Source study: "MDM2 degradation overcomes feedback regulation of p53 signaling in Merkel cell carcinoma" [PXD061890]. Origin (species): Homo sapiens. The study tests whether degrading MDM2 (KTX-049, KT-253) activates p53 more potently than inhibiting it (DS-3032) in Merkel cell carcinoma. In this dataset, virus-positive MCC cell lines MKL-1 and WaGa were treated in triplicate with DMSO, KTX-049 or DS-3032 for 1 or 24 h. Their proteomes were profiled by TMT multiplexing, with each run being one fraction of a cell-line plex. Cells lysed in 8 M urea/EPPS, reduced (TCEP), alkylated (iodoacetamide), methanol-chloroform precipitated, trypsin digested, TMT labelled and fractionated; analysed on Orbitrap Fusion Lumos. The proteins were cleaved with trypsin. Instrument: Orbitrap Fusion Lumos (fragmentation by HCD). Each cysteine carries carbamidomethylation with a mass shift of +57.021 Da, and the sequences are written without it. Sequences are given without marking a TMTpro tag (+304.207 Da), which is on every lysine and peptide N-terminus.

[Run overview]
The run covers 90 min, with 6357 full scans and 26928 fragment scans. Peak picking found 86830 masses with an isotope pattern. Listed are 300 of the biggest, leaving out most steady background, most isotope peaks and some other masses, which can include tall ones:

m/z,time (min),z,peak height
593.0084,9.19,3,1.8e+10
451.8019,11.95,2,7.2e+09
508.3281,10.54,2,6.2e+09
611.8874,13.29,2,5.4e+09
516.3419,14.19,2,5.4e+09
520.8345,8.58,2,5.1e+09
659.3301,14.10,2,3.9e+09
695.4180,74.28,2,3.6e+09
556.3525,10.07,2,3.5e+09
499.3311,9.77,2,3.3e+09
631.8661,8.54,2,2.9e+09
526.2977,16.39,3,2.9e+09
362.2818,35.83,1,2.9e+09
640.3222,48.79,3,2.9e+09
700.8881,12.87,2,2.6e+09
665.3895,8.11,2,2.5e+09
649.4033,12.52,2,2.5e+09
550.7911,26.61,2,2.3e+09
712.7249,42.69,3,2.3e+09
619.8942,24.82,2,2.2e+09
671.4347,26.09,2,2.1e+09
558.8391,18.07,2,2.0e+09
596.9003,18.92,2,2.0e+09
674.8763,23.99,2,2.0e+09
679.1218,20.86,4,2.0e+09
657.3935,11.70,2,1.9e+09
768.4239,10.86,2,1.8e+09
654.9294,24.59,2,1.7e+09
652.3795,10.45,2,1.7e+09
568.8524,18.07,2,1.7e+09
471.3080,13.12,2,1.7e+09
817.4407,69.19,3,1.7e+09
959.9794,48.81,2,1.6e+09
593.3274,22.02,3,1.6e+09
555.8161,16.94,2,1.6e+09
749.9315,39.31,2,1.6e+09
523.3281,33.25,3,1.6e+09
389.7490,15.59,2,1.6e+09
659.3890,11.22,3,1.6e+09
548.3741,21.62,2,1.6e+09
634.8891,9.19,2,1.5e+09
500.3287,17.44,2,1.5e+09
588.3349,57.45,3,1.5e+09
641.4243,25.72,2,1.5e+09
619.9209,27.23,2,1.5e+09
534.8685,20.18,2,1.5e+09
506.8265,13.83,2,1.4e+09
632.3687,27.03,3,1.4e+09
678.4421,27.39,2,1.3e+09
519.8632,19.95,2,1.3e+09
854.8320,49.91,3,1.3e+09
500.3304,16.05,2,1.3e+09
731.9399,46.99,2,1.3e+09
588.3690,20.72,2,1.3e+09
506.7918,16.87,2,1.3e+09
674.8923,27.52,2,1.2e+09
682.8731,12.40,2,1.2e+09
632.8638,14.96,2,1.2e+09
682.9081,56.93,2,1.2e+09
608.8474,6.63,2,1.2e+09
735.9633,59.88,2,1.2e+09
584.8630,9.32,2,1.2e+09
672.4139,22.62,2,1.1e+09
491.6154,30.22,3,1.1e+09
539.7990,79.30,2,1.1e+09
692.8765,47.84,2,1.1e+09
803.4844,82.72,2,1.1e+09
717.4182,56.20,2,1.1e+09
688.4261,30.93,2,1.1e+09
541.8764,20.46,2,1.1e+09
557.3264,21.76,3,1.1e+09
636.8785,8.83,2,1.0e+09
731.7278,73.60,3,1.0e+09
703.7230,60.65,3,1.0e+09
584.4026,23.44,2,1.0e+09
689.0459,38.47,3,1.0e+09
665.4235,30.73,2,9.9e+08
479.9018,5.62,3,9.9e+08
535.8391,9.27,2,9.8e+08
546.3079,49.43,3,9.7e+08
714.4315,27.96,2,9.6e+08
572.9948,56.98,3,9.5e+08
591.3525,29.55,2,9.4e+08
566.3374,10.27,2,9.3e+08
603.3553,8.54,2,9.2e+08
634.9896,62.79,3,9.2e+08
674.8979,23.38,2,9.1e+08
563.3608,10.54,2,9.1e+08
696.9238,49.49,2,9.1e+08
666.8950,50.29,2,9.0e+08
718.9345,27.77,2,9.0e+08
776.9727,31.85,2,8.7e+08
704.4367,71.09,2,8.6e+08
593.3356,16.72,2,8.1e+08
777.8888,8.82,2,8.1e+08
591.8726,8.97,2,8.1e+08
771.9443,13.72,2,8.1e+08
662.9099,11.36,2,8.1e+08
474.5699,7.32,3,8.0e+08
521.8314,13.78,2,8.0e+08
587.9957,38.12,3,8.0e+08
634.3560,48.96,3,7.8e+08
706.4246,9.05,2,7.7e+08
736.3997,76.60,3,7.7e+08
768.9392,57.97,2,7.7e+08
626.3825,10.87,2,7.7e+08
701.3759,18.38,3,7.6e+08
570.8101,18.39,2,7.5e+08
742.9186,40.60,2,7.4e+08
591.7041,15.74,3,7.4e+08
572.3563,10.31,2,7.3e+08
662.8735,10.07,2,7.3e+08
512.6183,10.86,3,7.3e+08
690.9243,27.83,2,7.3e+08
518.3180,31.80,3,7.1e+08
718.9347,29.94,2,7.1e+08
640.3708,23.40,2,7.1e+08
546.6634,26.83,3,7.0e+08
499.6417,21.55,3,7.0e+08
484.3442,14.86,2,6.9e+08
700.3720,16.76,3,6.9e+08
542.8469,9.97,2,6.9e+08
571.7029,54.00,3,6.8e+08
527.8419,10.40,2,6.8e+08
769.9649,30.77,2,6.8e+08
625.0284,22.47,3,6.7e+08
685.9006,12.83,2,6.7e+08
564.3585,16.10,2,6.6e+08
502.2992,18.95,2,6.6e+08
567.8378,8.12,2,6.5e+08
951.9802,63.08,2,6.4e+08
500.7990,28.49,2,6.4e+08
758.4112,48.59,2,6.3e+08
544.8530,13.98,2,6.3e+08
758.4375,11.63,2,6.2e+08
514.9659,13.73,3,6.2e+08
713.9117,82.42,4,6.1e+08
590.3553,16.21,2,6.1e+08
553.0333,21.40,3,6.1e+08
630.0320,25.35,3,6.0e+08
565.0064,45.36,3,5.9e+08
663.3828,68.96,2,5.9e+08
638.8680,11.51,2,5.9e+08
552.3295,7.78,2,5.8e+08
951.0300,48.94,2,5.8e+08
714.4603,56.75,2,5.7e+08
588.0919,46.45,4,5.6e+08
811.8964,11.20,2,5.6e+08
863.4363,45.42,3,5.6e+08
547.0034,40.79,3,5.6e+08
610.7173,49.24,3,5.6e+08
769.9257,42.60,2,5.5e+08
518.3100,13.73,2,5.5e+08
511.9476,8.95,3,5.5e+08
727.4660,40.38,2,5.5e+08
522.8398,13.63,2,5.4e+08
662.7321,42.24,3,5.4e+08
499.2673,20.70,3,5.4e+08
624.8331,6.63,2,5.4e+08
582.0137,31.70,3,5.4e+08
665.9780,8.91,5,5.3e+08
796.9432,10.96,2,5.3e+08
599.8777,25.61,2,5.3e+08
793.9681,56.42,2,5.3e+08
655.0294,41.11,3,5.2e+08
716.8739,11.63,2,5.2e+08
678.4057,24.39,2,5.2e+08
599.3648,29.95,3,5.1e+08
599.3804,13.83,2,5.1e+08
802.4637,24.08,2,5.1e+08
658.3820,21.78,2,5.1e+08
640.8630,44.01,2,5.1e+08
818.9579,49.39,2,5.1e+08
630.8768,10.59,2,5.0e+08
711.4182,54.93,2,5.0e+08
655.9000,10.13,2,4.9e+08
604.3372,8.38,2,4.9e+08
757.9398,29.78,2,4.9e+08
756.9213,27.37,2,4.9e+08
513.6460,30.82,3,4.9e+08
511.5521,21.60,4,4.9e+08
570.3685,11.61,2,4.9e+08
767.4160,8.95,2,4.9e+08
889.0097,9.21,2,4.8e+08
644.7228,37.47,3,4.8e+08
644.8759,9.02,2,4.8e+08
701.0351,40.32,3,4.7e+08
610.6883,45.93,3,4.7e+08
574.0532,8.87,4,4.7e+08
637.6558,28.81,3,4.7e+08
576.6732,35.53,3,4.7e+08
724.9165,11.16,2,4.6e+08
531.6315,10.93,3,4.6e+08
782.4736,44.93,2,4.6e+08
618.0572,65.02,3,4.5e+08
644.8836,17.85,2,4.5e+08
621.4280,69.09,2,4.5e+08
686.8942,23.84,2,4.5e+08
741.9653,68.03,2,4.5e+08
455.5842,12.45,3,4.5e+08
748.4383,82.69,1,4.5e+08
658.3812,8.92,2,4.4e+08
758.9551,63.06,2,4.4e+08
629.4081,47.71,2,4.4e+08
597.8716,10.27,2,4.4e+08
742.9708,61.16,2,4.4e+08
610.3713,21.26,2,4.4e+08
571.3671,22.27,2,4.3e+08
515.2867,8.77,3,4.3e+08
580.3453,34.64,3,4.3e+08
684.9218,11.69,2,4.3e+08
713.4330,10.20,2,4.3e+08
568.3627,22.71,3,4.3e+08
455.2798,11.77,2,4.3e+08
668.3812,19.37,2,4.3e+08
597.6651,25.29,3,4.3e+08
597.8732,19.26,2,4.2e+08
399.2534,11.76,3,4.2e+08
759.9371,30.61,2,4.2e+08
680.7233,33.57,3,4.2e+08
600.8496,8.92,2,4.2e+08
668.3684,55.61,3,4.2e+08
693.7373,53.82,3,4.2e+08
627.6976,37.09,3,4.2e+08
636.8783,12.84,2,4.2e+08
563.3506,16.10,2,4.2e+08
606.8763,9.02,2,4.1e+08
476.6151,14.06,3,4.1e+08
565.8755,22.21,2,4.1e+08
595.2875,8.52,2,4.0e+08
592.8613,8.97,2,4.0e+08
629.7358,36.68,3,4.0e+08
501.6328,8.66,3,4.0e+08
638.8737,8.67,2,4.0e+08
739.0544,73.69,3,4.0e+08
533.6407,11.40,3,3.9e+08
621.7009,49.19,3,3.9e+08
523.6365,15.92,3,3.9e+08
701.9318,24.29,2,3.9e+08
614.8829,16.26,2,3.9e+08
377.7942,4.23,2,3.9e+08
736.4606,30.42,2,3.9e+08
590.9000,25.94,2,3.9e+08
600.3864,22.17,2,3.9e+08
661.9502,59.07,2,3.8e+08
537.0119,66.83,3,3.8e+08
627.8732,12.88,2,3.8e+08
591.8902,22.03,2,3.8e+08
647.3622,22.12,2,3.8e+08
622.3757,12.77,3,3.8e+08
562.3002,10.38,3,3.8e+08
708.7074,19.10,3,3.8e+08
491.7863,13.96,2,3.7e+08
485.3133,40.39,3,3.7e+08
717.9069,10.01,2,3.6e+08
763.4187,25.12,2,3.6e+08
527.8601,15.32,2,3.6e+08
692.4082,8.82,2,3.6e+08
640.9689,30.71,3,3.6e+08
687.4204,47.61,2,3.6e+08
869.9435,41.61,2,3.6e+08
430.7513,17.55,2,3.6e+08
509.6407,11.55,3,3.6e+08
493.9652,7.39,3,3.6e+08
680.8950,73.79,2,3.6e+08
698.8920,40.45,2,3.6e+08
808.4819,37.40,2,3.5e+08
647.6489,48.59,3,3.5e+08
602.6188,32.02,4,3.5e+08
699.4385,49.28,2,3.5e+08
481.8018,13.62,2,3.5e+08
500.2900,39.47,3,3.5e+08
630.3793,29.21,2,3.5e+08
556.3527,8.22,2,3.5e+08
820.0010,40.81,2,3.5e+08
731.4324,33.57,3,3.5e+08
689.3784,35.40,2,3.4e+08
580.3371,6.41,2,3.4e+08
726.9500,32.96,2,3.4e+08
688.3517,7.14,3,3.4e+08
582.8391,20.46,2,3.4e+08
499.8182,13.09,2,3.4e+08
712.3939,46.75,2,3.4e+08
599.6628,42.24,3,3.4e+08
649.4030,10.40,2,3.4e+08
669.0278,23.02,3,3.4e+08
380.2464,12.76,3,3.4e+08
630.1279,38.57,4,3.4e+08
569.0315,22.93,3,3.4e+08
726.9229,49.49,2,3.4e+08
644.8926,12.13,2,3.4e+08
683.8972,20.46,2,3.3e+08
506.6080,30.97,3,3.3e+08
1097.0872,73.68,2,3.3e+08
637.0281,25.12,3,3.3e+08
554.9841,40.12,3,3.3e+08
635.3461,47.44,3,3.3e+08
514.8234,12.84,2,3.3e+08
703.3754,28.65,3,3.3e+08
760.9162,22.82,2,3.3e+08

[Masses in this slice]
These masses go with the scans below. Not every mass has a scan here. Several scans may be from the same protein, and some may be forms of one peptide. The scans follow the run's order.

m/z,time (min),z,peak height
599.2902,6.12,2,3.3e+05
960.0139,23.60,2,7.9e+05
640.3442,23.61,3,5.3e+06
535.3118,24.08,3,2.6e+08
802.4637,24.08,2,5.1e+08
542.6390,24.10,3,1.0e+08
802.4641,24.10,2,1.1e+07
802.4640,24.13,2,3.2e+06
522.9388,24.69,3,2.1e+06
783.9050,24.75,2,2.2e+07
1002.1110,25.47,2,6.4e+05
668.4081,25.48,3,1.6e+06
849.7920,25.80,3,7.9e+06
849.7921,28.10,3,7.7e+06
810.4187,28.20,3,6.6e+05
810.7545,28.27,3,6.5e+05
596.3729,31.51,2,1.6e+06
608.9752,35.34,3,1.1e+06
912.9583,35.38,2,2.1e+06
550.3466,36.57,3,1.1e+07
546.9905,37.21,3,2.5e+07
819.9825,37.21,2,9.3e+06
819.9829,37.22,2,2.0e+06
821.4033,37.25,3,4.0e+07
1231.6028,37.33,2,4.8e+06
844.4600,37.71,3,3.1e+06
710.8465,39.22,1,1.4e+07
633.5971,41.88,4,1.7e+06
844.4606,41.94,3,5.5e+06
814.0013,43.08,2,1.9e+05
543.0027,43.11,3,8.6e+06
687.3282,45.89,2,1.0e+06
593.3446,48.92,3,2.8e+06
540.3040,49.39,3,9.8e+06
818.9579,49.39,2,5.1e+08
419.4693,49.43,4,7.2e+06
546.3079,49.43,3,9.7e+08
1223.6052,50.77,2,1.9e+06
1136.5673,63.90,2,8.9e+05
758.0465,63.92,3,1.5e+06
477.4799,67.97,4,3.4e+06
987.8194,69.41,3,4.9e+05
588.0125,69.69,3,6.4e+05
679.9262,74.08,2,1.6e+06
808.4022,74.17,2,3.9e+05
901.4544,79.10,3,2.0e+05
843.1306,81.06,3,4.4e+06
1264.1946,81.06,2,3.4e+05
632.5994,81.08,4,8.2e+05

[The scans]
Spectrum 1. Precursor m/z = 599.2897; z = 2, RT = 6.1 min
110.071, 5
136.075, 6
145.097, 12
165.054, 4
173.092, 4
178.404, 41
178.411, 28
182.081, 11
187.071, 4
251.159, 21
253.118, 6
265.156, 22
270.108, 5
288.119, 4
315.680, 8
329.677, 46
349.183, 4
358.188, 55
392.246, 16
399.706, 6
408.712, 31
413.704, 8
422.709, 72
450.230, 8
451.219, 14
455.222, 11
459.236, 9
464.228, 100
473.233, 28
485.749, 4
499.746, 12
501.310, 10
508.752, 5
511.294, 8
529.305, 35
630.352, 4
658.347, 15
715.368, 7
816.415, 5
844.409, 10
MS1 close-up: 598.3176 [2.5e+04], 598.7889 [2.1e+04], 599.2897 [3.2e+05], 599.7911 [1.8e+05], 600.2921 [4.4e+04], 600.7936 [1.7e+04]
Likeliest peptide: SHEGETAY, high, 99%
Source protein: Serine/arginine-rich splicing factor 1 (SRSF1, Q07955)
Peak identities:
  182.081 y1
  253.118 y2
  392.246 b1
  529.305 b2
  658.347 b3
  715.368 b4
  358.188 b4^2
  844.409 b5
  422.709 b5^2
  473.233 b6^2
  508.752 b7^2
  511.294 b2-18
  349.183 b4-18^2
  413.704 b5-18^2
  464.228 b6-18^2
  499.746 b7-18^2
  501.310 a2
  630.352 a3
  816.415 a5
  145.097 internal TA-28
  173.092 internal TA
  187.071 internal EG
  270.108 internal GET-18
  288.119 internal GET
  110.071 immonium H
  136.075 immonium Y

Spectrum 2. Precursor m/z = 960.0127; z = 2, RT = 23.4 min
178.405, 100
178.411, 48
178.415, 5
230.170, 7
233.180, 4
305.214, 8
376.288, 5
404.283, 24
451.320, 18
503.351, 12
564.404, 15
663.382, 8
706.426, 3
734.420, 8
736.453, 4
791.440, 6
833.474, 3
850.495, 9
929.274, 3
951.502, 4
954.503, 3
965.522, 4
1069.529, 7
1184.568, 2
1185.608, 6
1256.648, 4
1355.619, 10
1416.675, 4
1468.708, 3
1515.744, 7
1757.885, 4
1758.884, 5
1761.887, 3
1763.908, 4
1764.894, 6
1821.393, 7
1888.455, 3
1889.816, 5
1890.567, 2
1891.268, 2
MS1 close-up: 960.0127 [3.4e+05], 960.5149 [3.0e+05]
Likeliest peptide: VVCAGYDNGDIK, high, 99%
Source protein: Dynein axonemal assembly factor 10 (DNAAF10, Q96MX6)
Peak identities:
  451.320 y1
  564.404 y2
  736.453 y4
  850.495 y5
  965.522 y6
  1185.608 y8
  1256.648 y9
  1416.675 y10
  1515.744 y11
  404.283 b1
  503.351 b2
  663.382 b3
  734.420 b4
  791.440 b5
  954.503 b6
  1069.529 b7
  1355.619 b10
  1468.708 b11
  833.474 y5-17
  376.288 a1
  706.426 a4
  951.502 precursor-17^2
  305.214 whole tag

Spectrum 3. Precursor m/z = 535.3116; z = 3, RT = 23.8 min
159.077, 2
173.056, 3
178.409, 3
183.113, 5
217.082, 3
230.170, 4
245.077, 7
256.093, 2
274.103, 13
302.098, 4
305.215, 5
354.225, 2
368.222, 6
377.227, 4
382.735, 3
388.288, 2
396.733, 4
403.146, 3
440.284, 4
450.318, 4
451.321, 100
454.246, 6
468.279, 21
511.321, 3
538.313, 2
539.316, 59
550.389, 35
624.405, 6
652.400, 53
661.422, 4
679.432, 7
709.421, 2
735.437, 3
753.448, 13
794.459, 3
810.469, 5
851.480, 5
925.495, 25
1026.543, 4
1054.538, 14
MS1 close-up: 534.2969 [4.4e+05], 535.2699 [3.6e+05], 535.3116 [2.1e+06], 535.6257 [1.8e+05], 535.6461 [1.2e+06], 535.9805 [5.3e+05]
Likeliest peptide: YALTGDEVK, high, 99%
Source protein: Small ribosomal subunit protein eS4, X isoform (RPS4X, P62701) (or a close relative)
Peak identities:
  451.321 y1
  550.389 y2
  679.432 y3
  794.459 y4
  851.480 y5
  468.279 b1
  539.316 b2
  652.400 b3
  753.448 b4
  810.469 b5
  925.495 b6
  1054.538 b7
  661.422 y3-18
  735.437 b4-18
  440.284 a1
  511.321 a2
  624.405 a3
  1026.543 a7
  159.077 internal TG
  173.056 internal GD
  217.082 internal DE-28
  245.077 internal DE
  256.093 internal TGD-18
  274.103 internal TGD
  302.098 internal GDE
  403.146 internal TGDE
  305.215 whole tag

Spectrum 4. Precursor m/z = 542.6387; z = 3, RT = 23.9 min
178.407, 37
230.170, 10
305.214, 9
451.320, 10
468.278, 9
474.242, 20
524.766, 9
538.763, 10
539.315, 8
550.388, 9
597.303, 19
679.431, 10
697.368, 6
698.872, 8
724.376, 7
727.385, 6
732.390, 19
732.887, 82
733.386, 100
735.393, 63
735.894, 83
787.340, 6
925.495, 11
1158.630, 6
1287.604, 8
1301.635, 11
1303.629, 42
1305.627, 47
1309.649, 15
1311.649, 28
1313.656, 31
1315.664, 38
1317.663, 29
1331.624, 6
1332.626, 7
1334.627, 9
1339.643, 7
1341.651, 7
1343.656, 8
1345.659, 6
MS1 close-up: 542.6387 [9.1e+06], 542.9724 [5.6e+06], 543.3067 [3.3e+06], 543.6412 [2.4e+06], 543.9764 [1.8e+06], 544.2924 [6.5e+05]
Likeliest peptide: YALTGDEVK + a sodium ion in place of a proton (+21.982 Da) (site open), low, 40%
Source protein: Small ribosomal subunit protein eS4, X isoform (RPS4X, P62701) (or a close relative), if the peptide is right
Peak identities:
  451.320 y1
  550.388 y2
  679.431 y3
  1158.630 y8
  468.278 b1
  539.315 b2
  305.214 whole tag

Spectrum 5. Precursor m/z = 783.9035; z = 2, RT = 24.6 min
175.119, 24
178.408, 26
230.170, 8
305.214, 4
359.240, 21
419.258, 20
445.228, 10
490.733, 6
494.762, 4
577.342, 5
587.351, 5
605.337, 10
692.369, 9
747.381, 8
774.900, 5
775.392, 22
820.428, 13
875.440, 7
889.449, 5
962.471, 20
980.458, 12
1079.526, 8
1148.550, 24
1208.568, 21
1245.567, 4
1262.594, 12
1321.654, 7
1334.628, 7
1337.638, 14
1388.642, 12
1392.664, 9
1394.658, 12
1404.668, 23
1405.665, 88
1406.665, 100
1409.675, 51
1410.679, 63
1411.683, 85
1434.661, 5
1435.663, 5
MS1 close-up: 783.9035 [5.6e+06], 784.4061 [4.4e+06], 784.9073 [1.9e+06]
Likeliest peptide: NWSQCVELAR, high, 99%
Source protein: Ubiquitin-like modifier-activating enzyme 6 (UBA6, A0AVT1)
Peak identities:
  175.119 y1
  359.240 y3
  587.351 y5
  747.381 y6
  875.440 y7
  962.471 y8
  1148.550 y9
  419.258 b1
  605.337 b2
  692.369 b3
  820.428 b4
  980.458 b5
  1079.526 b6
  1208.568 b7
  1321.654 b8
  577.342 a2
  774.900 precursor-18^2
  775.392 precursor-17^2
  305.214 whole tag

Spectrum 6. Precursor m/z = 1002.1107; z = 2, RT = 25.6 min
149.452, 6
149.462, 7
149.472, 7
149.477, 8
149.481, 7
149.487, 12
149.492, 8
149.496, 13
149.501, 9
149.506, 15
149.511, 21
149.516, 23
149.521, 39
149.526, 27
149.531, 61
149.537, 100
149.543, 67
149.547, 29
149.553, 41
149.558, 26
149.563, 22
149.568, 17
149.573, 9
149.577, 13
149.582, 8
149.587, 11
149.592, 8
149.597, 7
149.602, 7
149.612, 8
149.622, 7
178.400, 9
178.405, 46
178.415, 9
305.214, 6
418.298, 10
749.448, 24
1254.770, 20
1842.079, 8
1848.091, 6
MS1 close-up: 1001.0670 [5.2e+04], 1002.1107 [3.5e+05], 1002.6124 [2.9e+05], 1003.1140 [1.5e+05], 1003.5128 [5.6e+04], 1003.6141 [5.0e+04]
Likeliest peptide: IQEFKPSNK, fairly high, 90%
Source protein: Ubiquitin-like modifier-activating enzyme 6 (UBA6, A0AVT1)
Peak identities:
  749.448 y4
  418.298 b1
  1254.770 b5
  305.214 whole tag

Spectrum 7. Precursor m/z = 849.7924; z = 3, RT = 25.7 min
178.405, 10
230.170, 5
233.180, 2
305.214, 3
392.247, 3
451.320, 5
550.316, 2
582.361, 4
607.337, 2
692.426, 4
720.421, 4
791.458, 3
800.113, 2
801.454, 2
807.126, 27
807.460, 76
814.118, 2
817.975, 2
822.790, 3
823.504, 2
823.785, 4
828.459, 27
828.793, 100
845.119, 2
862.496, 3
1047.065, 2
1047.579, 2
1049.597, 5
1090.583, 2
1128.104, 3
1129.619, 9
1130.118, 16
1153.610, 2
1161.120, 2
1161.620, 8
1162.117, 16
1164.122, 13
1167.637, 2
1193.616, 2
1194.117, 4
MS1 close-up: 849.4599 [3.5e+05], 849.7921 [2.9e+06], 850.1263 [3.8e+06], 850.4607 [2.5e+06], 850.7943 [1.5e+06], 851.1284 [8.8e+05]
Likeliest peptide: SGTGIAAM(ox)SVM(ox)RPEQIMK, fairly high, 90%
Source protein: V-type proton ATPase 16 kDa proteolipid subunit c (ATP6V0C, P27449)
Peak identities:
  451.320 y1
  582.361 y2
  823.504 y4
  1049.597 y6
  392.247 b1
  550.316 b3
  607.337 b4
  720.421 b5
  791.458 b6
  862.496 b7
  692.426 a5
  828.459 precursor-64^3
  305.214 whole tag

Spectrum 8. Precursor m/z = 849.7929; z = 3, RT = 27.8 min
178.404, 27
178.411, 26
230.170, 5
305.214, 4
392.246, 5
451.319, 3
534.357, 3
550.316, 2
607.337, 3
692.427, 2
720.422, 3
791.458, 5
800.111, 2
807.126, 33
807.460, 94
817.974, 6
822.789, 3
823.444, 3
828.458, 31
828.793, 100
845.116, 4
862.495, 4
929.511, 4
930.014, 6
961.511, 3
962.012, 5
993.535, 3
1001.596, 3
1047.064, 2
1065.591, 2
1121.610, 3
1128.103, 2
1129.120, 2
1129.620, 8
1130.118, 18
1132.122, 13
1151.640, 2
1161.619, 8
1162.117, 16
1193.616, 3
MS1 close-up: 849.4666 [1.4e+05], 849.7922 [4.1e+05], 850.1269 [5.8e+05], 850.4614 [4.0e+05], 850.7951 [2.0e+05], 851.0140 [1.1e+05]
The same precursor as scan 7, but 2 min later. A modification may sit on another residue here, which would move the fragments between the two sites. Shared peaks include scan 7's b1, b3, b4, b5, b6, b7 and y1.
Likeliest peptide: SGTGIAAMSVM(ox)RPEQIM(ox)K, fairly high, 85%
Source protein: V-type proton ATPase 16 kDa proteolipid subunit c (ATP6V0C, P27449)
Peak identities:
  451.319 y1
  1065.591 y6
  392.246 b1
  550.316 b3
  607.337 b4
  720.422 b5
  791.458 b6
  862.495 b7
  993.535 b8
  534.357 y2-64
  1001.596 y6-64
  962.012 y14-18^2
  1161.619 b10-18
  692.427 a5
  828.458 precursor-64^3
  305.214 whole tag

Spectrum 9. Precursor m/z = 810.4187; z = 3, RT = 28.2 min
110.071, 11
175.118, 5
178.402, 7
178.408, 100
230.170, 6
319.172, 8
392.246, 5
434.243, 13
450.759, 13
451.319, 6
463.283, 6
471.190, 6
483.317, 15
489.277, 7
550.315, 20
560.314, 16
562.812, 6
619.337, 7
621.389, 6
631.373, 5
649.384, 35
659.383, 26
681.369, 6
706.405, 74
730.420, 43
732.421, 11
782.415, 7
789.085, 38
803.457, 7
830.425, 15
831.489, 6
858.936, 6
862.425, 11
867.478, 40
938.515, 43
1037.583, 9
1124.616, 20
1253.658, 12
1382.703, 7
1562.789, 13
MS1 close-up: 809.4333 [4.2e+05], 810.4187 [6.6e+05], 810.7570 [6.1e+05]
Likeliest peptide: SASVGPPM(ox)EESVAHAVAAVGSR, high, 99%
Source protein: Multiple epidermal growth factor-like domains protein 8 (MEGF8, Q7Z7M0)
Peak identities:
  175.118 y1
  319.172 y3
  489.277 y5
  560.314 y6
  659.383 y7
  730.420 y8
  867.478 y9
  434.243 y9^2
  938.515 y10
  1037.583 y11
  1124.616 y12
  562.812 y12^2
  1253.658 y13
  1382.703 y14
  862.425 y17^2
  392.246 b1
  463.283 b2
  550.315 b3
  649.384 b4
  706.405 b5
  803.457 b6
  1562.789 y16-64
  830.425 y17-64^2
  631.373 b4-18
  621.389 a4
  789.085 precursor-64^3
  471.190 internal PPM(ox)E
  110.071 immonium H

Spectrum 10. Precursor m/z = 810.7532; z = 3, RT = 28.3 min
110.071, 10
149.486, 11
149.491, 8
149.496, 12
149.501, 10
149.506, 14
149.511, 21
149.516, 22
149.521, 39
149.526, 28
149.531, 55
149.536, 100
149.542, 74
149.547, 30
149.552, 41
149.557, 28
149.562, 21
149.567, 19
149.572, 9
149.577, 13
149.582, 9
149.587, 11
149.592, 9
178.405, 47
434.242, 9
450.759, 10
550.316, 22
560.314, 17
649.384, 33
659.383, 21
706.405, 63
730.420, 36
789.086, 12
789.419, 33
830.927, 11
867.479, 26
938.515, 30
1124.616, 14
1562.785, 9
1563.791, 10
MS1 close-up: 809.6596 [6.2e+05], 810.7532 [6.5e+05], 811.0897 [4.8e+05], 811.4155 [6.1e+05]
Likeliest peptide: SASVGPPM(ox)EESVAHAVAAVGSR selected as M+1, fairly high, 90%
Source protein: Multiple epidermal growth factor-like domains protein 8 (MEGF8, Q7Z7M0)
Peak identities:
  560.314 y6
  659.383 y7
  730.420 y8
  867.479 y9
  434.242 y9^2
  938.515 y10
  1124.616 y12
  550.316 b3
  649.384 b4
  706.405 b5
  1562.785 y16-64
  789.086 precursor-64^3
  110.071 immonium H
  789.419 precursor-64^3+i
  1563.791 y16-64+i

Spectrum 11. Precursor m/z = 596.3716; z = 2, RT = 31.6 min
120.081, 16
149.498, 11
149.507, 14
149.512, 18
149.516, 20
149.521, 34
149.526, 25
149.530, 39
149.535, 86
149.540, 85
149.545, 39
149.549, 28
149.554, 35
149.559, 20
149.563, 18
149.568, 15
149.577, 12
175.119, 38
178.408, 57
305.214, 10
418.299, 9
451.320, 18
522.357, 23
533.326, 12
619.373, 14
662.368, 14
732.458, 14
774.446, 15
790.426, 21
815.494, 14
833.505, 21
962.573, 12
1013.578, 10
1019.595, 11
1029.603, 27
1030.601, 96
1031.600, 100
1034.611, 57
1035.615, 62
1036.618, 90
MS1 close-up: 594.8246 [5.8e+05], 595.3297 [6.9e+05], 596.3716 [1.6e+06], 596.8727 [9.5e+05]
Likeliest peptide: LNSLTLAR, fairly high, 90%
Source protein: Leucine-rich repeat protein SHOC-2 (SHOC2, Q9UQ13)
Peak identities:
  175.119 y1
  774.446 y7
  418.299 b1
  619.373 b3
  732.458 b4
  833.505 b5
  815.494 b5-18
  305.214 whole tag

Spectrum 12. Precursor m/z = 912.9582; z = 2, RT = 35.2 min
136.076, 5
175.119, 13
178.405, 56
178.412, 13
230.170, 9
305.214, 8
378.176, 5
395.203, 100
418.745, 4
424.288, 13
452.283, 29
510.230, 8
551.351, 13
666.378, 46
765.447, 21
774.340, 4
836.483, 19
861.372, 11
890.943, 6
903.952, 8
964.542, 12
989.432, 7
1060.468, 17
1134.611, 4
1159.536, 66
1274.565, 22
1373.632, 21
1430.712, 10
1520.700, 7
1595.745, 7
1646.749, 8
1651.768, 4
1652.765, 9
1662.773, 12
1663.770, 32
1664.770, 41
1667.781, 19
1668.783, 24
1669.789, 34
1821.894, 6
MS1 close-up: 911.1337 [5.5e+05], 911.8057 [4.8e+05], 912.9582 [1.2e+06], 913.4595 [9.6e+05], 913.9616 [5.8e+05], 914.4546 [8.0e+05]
Likeliest peptide: FVDVAQSTYDYGR, high, 99%
Source protein: SEC14 domain and spectrin repeat-containing protein 1 (SESTD1, Q86VW0)
Peak identities:
  175.119 y1
  395.203 y3
  510.230 y4
  774.340 y6
  861.372 y7
  989.432 y8
  1060.468 y9
  1159.536 y10
  1274.565 y11
  1373.632 y12
  452.283 b1
  551.351 b2
  666.378 b3
  765.447 b4
  836.483 b5
  964.542 b6
  1430.712 b10
  378.176 y3-17
  1134.611 b8-18
  424.288 a1
  903.952 precursor-18^2
  136.076 immonium Y
  305.214 whole tag

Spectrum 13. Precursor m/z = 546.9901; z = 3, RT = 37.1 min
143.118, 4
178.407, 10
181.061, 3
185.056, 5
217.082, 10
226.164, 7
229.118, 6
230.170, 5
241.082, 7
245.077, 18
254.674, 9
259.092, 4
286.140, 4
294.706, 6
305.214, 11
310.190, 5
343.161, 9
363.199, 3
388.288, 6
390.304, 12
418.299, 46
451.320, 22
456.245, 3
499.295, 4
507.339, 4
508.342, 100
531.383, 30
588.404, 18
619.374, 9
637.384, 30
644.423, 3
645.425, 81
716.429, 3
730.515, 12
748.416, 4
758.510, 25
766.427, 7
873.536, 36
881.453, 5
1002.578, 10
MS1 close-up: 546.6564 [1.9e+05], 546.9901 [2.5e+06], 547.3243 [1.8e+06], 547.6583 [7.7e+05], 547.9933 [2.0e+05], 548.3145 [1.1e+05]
Likeliest peptide: IIGGLDEEGK, high, 99%
Source protein: Proteasome subunit beta type-1 (PSMB1, P20618)
Peak identities:
  451.320 y1
  226.164 y1^2
  508.342 y2
  254.674 y2^2
  637.384 y3
  766.427 y4
  881.453 y5
  418.299 b1
  531.383 b2
  588.404 b3
  645.425 b4
  758.510 b5
  873.536 b6
  1002.578 b7
  619.374 y3-18
  310.190 y3-18^2
  748.416 y4-18
  390.304 a1
  730.515 a5
  217.082 internal DE-28
  229.118 internal LD
  241.082 internal EE-18
  245.077 internal DE
  259.092 internal EE
  286.140 internal GLD
  343.161 internal GGLD
  305.214 whole tag

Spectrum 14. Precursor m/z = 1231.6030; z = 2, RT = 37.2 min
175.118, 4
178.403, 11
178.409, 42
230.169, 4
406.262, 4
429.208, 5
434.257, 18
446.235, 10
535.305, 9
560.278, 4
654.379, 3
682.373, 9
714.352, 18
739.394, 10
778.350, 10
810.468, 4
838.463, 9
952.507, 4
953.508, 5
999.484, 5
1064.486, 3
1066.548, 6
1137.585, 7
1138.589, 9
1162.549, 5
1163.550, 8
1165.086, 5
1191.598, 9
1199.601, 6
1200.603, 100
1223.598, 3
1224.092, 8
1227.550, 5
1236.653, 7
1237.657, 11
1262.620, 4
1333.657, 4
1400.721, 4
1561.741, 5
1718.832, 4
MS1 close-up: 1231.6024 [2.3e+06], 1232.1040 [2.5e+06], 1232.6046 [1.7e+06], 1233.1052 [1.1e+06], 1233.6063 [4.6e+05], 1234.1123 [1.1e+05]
Likeliest peptide: ETFGVNNAVYGIDAM(ox)NPSSR, high, 99%
Source protein: Eukaryotic translation initiation factor 3 subunit J (EIF3J, O75822)
Peak identities:
  175.118 y1
  446.235 y4
  560.278 y5
  778.350 y7
  434.257 b1
  535.305 b2
  682.373 b3
  739.394 b4
  838.463 b5
  952.507 b6
  1066.548 b7
  1137.585 b8
  1236.653 b9
  429.208 y4-17
  714.352 y7-64
  999.484 y10-64
  1162.549 y11-64
  406.262 a1
  654.379 a3
  810.468 a5
  1199.601 precursor-64^2
  1138.589 b8+i

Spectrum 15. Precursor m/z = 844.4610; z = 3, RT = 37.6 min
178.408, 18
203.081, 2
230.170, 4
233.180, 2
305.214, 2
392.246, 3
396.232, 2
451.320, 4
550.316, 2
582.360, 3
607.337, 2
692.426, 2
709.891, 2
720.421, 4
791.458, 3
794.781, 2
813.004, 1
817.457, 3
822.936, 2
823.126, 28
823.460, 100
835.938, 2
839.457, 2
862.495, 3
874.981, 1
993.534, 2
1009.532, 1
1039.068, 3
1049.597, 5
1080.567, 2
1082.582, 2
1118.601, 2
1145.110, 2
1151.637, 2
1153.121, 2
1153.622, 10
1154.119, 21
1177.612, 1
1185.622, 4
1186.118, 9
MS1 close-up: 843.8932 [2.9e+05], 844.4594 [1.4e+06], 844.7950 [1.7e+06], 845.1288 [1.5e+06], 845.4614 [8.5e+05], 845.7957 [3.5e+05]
Against scan 7, the neutral mass is about 15.99 Da lighter. Shared peaks include scan 7's b3, b4, b5, b6, b7, y1, y2 and y6.
Likeliest peptide: SGTGIAAMSVM(ox)RPEQIMK, medium, 75%; alternatively SGTGIAAM(ox)SVMRPEQIMK, very low, 15%
Too few site-determining ions to place the modification firmly.
Source protein: V-type proton ATPase 16 kDa proteolipid subunit c (ATP6V0C, P27449)
Peak identities, assuming the first:
  451.320 y1
  582.360 y2
  1049.597 y6
  392.246 b1
  550.316 b3
  607.337 b4
  720.421 b5
  791.458 b6
  862.495 b7
  993.534 b8
  1080.567 b9
  692.426 a5
  823.126 precursor-64^3
  305.214 whole tag

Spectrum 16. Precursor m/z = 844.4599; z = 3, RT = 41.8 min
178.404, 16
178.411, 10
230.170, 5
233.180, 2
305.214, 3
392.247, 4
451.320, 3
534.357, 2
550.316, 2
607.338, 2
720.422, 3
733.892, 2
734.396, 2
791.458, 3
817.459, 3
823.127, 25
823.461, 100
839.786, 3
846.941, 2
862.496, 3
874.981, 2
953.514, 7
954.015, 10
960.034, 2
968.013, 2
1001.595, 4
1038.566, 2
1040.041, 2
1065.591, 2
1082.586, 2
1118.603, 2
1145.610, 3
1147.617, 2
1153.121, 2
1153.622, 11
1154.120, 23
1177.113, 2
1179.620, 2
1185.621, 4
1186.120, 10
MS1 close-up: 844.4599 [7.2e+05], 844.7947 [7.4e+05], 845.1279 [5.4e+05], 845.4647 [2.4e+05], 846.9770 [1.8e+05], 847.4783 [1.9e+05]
Against scan 7, the neutral mass is about 16.00 Da lighter. Shared peaks include that scan's b1, b3, b4, b5, b6, b7 and y1.
Likeliest peptide: SGTGIAAMSVMRPEQIM(ox)K, fairly high, 90%
Source protein: V-type proton ATPase 16 kDa proteolipid subunit c (ATP6V0C, P27449)
Peak identities:
  451.320 y1
  1065.591 y6
  392.247 b1
  550.316 b3
  607.338 b4
  720.422 b5
  791.458 b6
  862.496 b7
  733.892 b12^2
  846.941 b14^2
  534.357 y2-64
  1001.595 y6-64
  954.015 y14-18^2
  823.127 precursor-64^3
  305.214 whole tag
  734.396 b12^2+i

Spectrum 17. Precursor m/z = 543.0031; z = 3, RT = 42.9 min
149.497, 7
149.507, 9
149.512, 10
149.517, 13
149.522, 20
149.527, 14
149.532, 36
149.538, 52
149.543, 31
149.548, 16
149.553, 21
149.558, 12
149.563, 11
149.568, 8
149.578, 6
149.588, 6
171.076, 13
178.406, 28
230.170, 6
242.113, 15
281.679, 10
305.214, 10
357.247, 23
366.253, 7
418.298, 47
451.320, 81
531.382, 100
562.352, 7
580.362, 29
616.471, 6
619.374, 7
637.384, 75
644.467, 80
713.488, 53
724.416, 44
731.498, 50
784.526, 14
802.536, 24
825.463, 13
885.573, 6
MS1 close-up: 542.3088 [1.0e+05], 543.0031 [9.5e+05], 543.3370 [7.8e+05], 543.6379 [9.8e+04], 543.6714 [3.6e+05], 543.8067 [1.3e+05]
Likeliest peptide: LLLSATSGEK, high, 99%
Source protein: RNA-binding protein 28 (RBM28, Q9NW13)
Peak identities:
  451.320 y1
  580.362 y2
  637.384 y3
  724.416 y4
  825.463 y5
  418.298 b1
  531.382 b2
  644.467 b3
  731.498 b4
  802.536 b5
  562.352 y2-18
  281.679 y2-18^2
  619.374 y3-18
  713.488 b4-18
  784.526 b5-18
  885.573 b6-18
  616.471 a3
  305.214 whole tag

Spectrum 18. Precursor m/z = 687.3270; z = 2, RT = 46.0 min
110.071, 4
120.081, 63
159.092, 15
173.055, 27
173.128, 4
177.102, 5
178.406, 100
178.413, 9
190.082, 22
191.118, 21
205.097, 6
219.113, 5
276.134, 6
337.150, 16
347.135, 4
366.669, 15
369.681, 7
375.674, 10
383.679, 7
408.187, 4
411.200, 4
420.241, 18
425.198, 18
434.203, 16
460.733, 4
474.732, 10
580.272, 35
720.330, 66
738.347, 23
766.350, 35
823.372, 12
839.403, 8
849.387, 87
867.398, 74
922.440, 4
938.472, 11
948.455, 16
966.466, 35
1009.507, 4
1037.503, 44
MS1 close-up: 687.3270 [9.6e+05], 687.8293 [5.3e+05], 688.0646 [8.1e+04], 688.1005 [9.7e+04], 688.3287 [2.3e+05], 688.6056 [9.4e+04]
Likeliest peptide: DCWTVAFGN, high, 99%
Source protein: Dynein axonemal assembly factor 10 (DNAAF10, Q96MX6)
Peak identities:
  190.082 y2
  337.150 y3
  408.187 y4
  420.241 b1
  580.272 b2
  766.350 b3
  867.398 b4
  966.466 b5
  1037.503 b6
  173.055 y2-17
  849.387 b4-18
  948.455 b5-18
  839.403 a4
  938.472 a5
  1009.507 a6
  177.102 internal FG-28
  191.118 internal AF-28
  205.097 internal FG
  219.113 internal AF
  276.134 internal AFG
  120.081 immonium F
  159.092 immonium W

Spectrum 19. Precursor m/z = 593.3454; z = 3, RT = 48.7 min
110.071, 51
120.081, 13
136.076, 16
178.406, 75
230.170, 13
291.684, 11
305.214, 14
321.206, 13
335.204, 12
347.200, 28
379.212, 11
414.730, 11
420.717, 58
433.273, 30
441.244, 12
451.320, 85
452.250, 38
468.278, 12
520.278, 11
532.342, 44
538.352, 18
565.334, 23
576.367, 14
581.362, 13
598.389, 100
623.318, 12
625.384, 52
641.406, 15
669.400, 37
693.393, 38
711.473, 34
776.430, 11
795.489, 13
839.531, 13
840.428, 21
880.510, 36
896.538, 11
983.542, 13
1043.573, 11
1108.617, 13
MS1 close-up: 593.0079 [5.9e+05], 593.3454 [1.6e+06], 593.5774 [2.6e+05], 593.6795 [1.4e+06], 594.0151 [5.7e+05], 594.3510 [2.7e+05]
Likeliest peptide: M(ox)LQM(ox)VQLFK, high, 99%
Source protein: SEC14 domain and spectrin repeat-containing protein 1 (SESTD1, Q86VW0)
Peak identities:
  451.320 y1
  598.389 y2
  711.473 y3
  839.531 y4
  452.250 b1
  565.334 b2
  693.393 b3
  840.428 b4
  581.362 y2-17
  776.430 b4-64
  120.081 immonium F
  305.214 whole tag

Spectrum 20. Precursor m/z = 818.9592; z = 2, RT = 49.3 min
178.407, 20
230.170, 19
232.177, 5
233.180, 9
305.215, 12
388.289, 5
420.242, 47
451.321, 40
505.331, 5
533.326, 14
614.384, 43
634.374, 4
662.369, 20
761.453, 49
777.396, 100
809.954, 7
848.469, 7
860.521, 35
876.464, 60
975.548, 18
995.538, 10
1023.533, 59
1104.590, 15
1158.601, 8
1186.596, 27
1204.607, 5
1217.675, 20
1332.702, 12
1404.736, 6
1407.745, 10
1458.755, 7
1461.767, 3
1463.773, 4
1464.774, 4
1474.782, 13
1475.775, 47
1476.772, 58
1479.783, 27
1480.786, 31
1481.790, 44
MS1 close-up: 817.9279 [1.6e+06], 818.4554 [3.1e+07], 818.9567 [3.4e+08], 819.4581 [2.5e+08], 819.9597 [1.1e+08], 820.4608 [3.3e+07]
Likeliest peptide: DIEDVFYK, high, 99%
Source protein: Serine/arginine-rich splicing factor 1 (SRSF1, Q07955)
Peak identities:
  451.321 y1
  614.384 y2
  761.453 y3
  860.521 y4
  975.548 y5
  1104.590 y6
  1217.675 y7
  420.242 b1
  533.326 b2
  662.369 b3
  777.396 b4
  876.464 b5
  1023.533 b6
  1186.596 b7
  505.331 a2
  634.374 a3
  848.469 a5
  995.538 a6
  1158.601 a7
  809.954 precursor-18^2
  305.215 whole tag

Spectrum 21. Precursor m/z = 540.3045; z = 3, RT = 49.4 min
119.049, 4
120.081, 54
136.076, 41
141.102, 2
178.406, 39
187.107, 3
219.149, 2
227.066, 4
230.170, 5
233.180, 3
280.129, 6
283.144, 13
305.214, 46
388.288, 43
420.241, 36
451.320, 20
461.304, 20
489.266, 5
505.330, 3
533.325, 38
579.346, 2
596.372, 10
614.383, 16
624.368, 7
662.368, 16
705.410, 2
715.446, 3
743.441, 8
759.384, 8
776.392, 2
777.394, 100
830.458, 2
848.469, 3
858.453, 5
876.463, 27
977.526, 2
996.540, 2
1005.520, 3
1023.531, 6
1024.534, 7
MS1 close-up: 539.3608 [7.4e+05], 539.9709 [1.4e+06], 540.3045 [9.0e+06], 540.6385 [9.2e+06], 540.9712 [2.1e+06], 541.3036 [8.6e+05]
Likeliest peptide: no confident match

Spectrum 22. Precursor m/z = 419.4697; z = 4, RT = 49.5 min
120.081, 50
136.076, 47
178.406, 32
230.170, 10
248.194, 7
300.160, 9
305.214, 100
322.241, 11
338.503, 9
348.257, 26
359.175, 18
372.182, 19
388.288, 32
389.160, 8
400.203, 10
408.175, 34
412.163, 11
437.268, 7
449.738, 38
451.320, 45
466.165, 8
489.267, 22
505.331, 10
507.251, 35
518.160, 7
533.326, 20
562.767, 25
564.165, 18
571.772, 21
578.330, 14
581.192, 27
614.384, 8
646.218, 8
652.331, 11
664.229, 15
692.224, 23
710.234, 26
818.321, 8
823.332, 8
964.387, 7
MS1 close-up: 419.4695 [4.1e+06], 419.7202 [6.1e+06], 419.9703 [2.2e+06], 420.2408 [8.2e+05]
Likeliest peptide: no peptide assigned

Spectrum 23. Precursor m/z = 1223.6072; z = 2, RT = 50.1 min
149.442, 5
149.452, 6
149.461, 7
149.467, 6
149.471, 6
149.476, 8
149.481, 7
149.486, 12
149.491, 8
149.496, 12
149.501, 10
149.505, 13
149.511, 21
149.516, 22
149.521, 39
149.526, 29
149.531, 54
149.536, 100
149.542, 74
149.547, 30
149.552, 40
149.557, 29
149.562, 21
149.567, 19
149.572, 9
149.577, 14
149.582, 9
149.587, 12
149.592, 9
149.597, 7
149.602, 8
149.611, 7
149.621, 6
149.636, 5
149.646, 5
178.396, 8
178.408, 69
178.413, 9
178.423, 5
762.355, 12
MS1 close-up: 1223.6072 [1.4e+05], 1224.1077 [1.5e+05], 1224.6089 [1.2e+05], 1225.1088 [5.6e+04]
Likeliest peptide: ETFGVNNAVYGIDAMNPSSR, low, 60%
Source protein: Eukaryotic translation initiation factor 3 subunit J (EIF3J, O75822), if the peptide is right
Peak identities:
  762.355 y7

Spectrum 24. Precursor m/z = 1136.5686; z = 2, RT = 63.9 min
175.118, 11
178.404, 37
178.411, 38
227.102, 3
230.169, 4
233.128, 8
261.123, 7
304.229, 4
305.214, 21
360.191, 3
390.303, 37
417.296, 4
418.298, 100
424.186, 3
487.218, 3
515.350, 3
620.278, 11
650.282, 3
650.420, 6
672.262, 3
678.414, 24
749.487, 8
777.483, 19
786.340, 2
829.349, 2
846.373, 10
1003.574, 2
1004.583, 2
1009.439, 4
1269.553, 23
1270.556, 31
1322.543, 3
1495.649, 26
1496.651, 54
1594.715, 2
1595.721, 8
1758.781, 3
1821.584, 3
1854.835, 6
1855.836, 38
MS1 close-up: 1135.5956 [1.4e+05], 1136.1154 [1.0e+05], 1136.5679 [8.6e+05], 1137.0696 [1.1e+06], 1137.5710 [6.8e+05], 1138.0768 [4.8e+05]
Likeliest peptide: LPYVPEPYYPESGWDR, high, 99%
Source protein: Complex I assembly factor TIMMDC1, mitochondrial (TIMMDC1, Q9NPL8)
Peak identities:
  175.118 y1
  620.278 y5
  846.373 y7
  1009.439 y8
  1269.553 y10
  1495.649 y12
  1594.715 y13
  1854.835 y15
  418.298 b1
  515.350 b2
  678.414 b3
  777.483 b4
  1003.574 b6
  829.349 y7-17
  390.303 a1
  650.420 a3
  749.487 a4
  227.102 internal PE
  233.128 internal PY-28
  261.123 internal PY
  360.191 internal PYV
  424.186 internal PYY
  487.218 internal PEPY
  650.282 internal PEPYY
  672.262 internal PESGWD
  305.214 whole tag
  1004.583 b6+i
  1270.556 y10+i

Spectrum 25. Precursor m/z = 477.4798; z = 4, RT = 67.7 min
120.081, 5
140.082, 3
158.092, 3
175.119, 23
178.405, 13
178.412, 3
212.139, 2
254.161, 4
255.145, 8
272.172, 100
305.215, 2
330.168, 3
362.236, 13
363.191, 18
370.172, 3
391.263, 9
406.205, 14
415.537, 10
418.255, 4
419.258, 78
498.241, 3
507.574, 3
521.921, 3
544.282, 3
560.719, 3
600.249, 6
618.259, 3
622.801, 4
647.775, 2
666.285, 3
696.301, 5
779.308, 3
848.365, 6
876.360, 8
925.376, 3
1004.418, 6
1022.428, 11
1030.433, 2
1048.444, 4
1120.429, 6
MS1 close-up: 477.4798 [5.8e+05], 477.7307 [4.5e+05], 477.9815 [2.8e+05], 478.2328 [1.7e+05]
Likeliest peptide: GGPPFAFVEFEDPR + a calcium ion in place of two protons (+37.947 Da) (site open), low, 40%
Source protein: Serine/arginine-rich splicing factor 1 (SRSF1, Q07955), if the peptide is right
Peak identities:
  175.119 y1
  272.172 y2
  647.775 y10^2
  696.301 y11^2
  362.236 b1
  419.258 b2
  158.092 y1-17
  254.161 y2-18
  255.145 y2-17
  370.172 y3-17
  391.263 a2
  120.081 immonium F
  305.215 whole tag

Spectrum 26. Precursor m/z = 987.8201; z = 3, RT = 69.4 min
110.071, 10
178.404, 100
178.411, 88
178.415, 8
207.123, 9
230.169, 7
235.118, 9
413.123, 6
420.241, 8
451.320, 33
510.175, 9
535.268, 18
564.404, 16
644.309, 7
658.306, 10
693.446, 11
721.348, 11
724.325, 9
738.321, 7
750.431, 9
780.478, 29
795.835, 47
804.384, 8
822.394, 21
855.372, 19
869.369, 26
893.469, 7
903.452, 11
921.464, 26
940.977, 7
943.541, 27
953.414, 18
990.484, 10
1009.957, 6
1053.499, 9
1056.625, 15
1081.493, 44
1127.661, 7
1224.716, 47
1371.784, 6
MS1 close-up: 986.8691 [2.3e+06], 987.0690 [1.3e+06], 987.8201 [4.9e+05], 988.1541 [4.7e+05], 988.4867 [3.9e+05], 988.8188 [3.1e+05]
Likeliest peptide: DDWTVCPHCDFPALYSELK, high, 99%
Source protein: WD repeat-containing protein 19 (WDR19, Q8NEZ3)
Peak identities:
  451.320 y1
  564.404 y2
  693.446 y3
  780.478 y4
  943.541 y5
  1056.625 y6
  1127.661 y7
  1224.716 y8
  1371.784 y9
  940.977 y13^2
  420.241 b1
  535.268 b2
  721.348 b3
  822.394 b4
  921.464 b5
  1081.493 b6
  658.306 b8^2
  738.321 b9^2
  795.835 b10^2
  869.369 b11^2
  953.414 b13^2
  1009.957 b14^2
  804.384 b4-18
  903.452 b5-18
  893.469 a5
  1053.499 a6
  207.123 internal PH-28
  235.118 internal PH
  413.123 internal HCD
  510.175 internal PHCD
  110.071 immonium H

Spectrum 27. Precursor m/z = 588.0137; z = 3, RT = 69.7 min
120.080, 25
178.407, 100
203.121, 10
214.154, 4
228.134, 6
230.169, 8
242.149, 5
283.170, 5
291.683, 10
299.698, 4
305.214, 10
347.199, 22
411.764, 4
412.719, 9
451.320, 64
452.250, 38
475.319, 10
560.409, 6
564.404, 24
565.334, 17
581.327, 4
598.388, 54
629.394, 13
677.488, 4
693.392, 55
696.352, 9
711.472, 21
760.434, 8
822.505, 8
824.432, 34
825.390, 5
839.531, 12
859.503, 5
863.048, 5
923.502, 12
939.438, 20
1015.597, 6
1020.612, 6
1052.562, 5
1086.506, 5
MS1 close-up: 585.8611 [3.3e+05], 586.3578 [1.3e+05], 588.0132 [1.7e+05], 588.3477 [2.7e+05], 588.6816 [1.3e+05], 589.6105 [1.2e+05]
Compared with scan 19, the neutral mass is about 16.00 Da lighter. The peaks in common include that scan's b1, b2, b3, y1, y2, y3 and y4. Shifted by that mass: scan 19's b4 to 824.432.
Likeliest peptide: M(ox)LQMVQLFK, high, 99%
Source protein: SEC14 domain and spectrin repeat-containing protein 1 (SESTD1, Q86VW0)
Peak identities:
  451.320 y1
  598.388 y2
  299.698 y2^2
  711.472 y3
  839.531 y4
  452.250 b1
  565.334 b2
  693.392 b3
  824.432 b4
  923.502 b5
  822.505 y4-17
  629.394 b3-64
  760.434 b4-64
  859.503 b5-64
  214.154 internal LQ-28
  228.134 internal VQ
  242.149 internal LQ
  120.080 immonium F
  305.214 whole tag

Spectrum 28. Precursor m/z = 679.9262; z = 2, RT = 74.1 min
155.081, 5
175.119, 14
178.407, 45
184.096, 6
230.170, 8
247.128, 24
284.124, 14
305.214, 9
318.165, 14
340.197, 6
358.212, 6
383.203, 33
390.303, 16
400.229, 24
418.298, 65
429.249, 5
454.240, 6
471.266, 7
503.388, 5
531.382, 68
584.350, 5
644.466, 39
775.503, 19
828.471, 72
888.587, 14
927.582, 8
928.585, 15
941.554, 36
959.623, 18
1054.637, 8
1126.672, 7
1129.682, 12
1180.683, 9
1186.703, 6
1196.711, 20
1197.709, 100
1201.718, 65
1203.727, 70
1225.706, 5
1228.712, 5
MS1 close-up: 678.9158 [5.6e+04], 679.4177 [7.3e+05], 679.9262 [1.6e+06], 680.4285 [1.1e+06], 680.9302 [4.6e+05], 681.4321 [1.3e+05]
Likeliest peptide: LLPFLAPGAR, high, 99%
Source protein: Protein HGH1 homolog (HGH1, Q9BTY7)
Peak identities:
  175.119 y1
  400.229 y4
  471.266 y5
  584.350 y6
  828.471 y8
  941.554 y9
  418.298 b1
  531.382 b2
  775.503 b4
  888.587 b5
  959.623 b6
  383.203 y4-17
  454.240 y5-17
  390.303 a1
  503.388 a2
  155.081 internal PG
  358.212 internal LPF
  429.249 internal PFLA
  305.214 whole tag

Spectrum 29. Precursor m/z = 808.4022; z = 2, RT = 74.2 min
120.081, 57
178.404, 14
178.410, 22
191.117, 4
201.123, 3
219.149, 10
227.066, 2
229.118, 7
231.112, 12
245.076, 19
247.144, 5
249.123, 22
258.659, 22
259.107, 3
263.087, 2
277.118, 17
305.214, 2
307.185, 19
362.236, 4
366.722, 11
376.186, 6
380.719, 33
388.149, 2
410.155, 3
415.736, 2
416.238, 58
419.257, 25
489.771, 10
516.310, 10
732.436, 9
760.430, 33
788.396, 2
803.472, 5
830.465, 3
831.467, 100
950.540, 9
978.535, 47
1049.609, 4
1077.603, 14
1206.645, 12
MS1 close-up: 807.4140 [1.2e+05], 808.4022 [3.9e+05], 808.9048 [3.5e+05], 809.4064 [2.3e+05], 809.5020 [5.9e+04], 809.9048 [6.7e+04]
Likeliest peptide: GGPPFAFVEFED, high, 99%
Source protein: Serine/arginine-rich splicing factor 1 (SRSF1, Q07955)
Peak identities:
  263.087 y2
  410.155 y3
  362.236 b1
  419.257 b2
  516.310 b3
  760.430 b5
  831.467 b6
  978.535 b7
  1077.603 b8
  1206.645 b9
  245.076 y2-18
  732.436 a5
  803.472 a6
  950.540 a7
  1049.609 a8
  201.123 internal VE-28
  219.149 internal FV-28
  229.118 internal VE
  247.144 internal FV
  249.123 internal EF-28
  259.107 internal EF-18
  277.118 internal EF
  376.186 internal FVE
  120.081 immonium F
  305.214 whole tag

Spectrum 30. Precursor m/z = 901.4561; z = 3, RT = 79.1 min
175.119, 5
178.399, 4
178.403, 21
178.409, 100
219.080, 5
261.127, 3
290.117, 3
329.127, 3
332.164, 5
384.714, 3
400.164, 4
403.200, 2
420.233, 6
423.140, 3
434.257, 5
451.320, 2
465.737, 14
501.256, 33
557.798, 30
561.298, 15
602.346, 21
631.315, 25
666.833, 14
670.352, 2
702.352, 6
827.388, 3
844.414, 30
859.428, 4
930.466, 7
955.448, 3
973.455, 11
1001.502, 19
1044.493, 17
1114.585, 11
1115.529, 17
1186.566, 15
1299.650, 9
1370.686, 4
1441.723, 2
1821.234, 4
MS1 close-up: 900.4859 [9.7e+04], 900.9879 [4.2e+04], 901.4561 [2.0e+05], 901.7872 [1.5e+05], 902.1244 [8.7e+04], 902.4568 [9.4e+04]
Likeliest peptide: EPAPCAALM(ox)AALAAAEPADSGLER, high, 99%
Source protein: Protein HGH1 homolog (HGH1, Q9BTY7)
Peak identities:
  175.119 y1
  561.298 y5
  844.414 y8
  973.455 y9
  1044.493 y10
  1115.529 y11
  1186.566 y12
  1299.650 y13
  1370.686 y14
  1441.723 y15
  434.257 b1
  602.346 b3
  859.428 b5
  930.466 b6
  1001.502 b7
  1114.585 b8
  827.388 y8-17
  955.448 y9-18
  219.080 internal M(ox)A
  261.127 internal LM(ox)
  290.117 internal M(ox)AA
  329.127 internal APC
  332.164 internal ALM(ox)
  400.164 internal APCA
  403.200 internal AALM(ox)

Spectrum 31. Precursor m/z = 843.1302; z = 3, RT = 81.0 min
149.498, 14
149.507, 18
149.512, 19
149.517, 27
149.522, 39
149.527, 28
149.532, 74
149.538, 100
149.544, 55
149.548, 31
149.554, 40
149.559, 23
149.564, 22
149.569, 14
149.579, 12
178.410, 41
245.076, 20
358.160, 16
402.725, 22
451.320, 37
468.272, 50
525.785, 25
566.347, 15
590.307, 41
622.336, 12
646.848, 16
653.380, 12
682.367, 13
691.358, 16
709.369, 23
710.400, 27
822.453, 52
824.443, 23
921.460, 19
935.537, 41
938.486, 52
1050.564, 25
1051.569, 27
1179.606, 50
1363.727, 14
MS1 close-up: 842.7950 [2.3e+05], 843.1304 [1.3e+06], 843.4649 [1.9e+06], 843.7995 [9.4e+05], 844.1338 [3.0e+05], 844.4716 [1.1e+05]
Likeliest peptide: ESTSLLDELALINNGSDK, high, 99%
Source protein: SEC14 domain and spectrin repeat-containing protein 1 (SESTD1, Q86VW0)
Peak identities:
  451.320 y1
  566.347 y2
  653.380 y3
  710.400 y4
  824.443 y5
  938.486 y6
  1051.569 y7
  622.336 b3
  709.369 b4
  822.453 b5
  935.537 b6
  1050.564 b7
  1179.606 b8
  1363.727 b10
  921.460 y6-17
  691.358 b4-18
  358.160 internal LDE

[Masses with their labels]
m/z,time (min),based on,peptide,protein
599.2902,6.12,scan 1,SHEGETAY,SRSF1
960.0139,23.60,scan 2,VVCAGYDNGDIK,DNAAF10
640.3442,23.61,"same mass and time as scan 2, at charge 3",VVCAGYDNGDIK,DNAAF10
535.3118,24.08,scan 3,YALTGDEVK,RPS4X (or a close relative)
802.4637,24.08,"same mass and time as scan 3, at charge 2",YALTGDEVK,RPS4X (or a close relative)
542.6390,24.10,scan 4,"YALTGDEVK and a sodium ion in place of a proton (+21.982 Da), position not fixed by the fragments (only a guess)","RPS4X (or a close relative), if the peptide is right"
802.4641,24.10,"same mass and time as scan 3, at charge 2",YALTGDEVK,RPS4X (or a close relative)
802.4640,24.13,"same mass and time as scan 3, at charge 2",YALTGDEVK,RPS4X (or a close relative)
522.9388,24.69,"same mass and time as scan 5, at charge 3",NWSQCVELAR,UBA6
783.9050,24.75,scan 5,NWSQCVELAR,UBA6
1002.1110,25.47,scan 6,IQEFKPSNK,UBA6
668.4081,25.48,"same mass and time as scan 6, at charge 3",IQEFKPSNK,UBA6
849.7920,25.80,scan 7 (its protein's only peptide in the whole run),SGTGIAAM(ox)SVM(ox)RPEQIMK,ATP6V0C (rests on one peptide)
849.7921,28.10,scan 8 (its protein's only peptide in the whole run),SGTGIAAMSVM(ox)RPEQIM(ox)K,ATP6V0C (rests on one peptide)
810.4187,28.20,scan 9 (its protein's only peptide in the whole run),SASVGPPM(ox)EESVAHAVAAVGSR,MEGF8 (rests on one peptide)
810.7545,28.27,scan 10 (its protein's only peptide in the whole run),SASVGPPM(ox)EESVAHAVAAVGSR selected as M+1,MEGF8 (rests on one peptide)
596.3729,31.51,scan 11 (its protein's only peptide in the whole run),LNSLTLAR,SHOC2 (rests on one peptide)
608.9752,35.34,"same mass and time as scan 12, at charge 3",FVDVAQSTYDYGR,SESTD1
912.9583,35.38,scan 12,FVDVAQSTYDYGR,SESTD1
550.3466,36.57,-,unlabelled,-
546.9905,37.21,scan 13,IIGGLDEEGK,PSMB1
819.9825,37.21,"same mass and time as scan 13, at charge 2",IIGGLDEEGK,PSMB1
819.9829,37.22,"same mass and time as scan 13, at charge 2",IIGGLDEEGK,PSMB1
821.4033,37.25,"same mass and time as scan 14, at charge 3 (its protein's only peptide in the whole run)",ETFGVNNAVYGIDAM(ox)NPSSR,EIF3J (rests on one peptide)
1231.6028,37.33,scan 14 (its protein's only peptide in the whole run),ETFGVNNAVYGIDAM(ox)NPSSR,EIF3J (rests on one peptide)
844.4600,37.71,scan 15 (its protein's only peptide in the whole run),SGTGIAAMSVM(ox)RPEQIMK (site uncertain),ATP6V0C (rests on one peptide)
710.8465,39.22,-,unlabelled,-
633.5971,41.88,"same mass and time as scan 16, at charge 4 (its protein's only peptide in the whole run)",SGTGIAAMSVMRPEQIM(ox)K,ATP6V0C (rests on one peptide)
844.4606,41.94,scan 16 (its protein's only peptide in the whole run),SGTGIAAMSVMRPEQIM(ox)K,ATP6V0C (rests on one peptide)
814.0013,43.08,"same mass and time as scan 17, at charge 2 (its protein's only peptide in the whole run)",LLLSATSGEK,RBM28 (rests on one peptide)
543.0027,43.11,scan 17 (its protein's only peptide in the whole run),LLLSATSGEK,RBM28 (rests on one peptide)
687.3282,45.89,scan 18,DCWTVAFGN,DNAAF10
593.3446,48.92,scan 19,M(ox)LQM(ox)VQLFK,SESTD1
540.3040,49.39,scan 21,unlabelled,-
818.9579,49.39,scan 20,DIEDVFYK,SRSF1
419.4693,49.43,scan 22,unlabelled,-
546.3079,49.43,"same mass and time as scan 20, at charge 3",DIEDVFYK,SRSF1
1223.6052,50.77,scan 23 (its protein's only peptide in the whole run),ETFGVNNAVYGIDAMNPSSR (uncertain),"EIF3J, if the peptide is right (rests on one peptide)"
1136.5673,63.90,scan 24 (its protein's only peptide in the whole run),LPYVPEPYYPESGWDR,TIMMDC1 (rests on one peptide)
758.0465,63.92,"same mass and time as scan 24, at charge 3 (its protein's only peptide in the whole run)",LPYVPEPYYPESGWDR,TIMMDC1 (rests on one peptide)
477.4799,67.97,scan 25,"GGPPFAFVEFEDPR plus a calcium ion in place of two protons (+37.947 Da), site not determined (only a guess)","SRSF1, if the peptide is right"
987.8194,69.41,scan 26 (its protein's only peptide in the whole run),DDWTVCPHCDFPALYSELK,WDR19 (rests on one peptide)
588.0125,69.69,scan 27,M(ox)LQMVQLFK,SESTD1
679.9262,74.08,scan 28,LLPFLAPGAR,HGH1
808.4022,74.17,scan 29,GGPPFAFVEFED,SRSF1
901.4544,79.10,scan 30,EPAPCAALM(ox)AALAAAEPADSGLER,HGH1
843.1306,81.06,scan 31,ESTSLLDELALINNGSDK,SESTD1
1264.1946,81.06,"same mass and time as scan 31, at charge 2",ESTSLLDELALINNGSDK,SESTD1
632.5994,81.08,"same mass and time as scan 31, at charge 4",ESTSLLDELALINNGSDK,SESTD1

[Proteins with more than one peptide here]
- Scans 1, 20 and 29: 3 peptides of Serine/arginine-rich splicing factor 1 (SRSF1, Q07955). These scans cover residues 31-38, 52-63 and 182-189 of its 248 residues. Scan 25 may belong here too.
- Scans 2 and 18: 2 peptides of Dynein axonemal assembly factor 10 (DNAAF10, Q96MX6). These scans cover residues 166-174 and 182-193 of its 357 residues.
- Scans 5 and 6: 2 peptides of Ubiquitin-like modifier-activating enzyme 6 (UBA6, A0AVT1). These scans cover residues 695-704 and 792-800 of its 1052 residues.
- Scans 12, 19, 27 and 31: 3 peptides of SEC14 domain and spectrin repeat-containing protein 1 (SESTD1, Q86VW0). These scans cover residues 169-186, 493-501 and 544-556 of its 696 residues.
- Scans 28 and 30: 2 peptides of Protein HGH1 homolog (HGH1, Q9BTY7). These scans cover residues 25-34 and 134-157 of its 390 residues.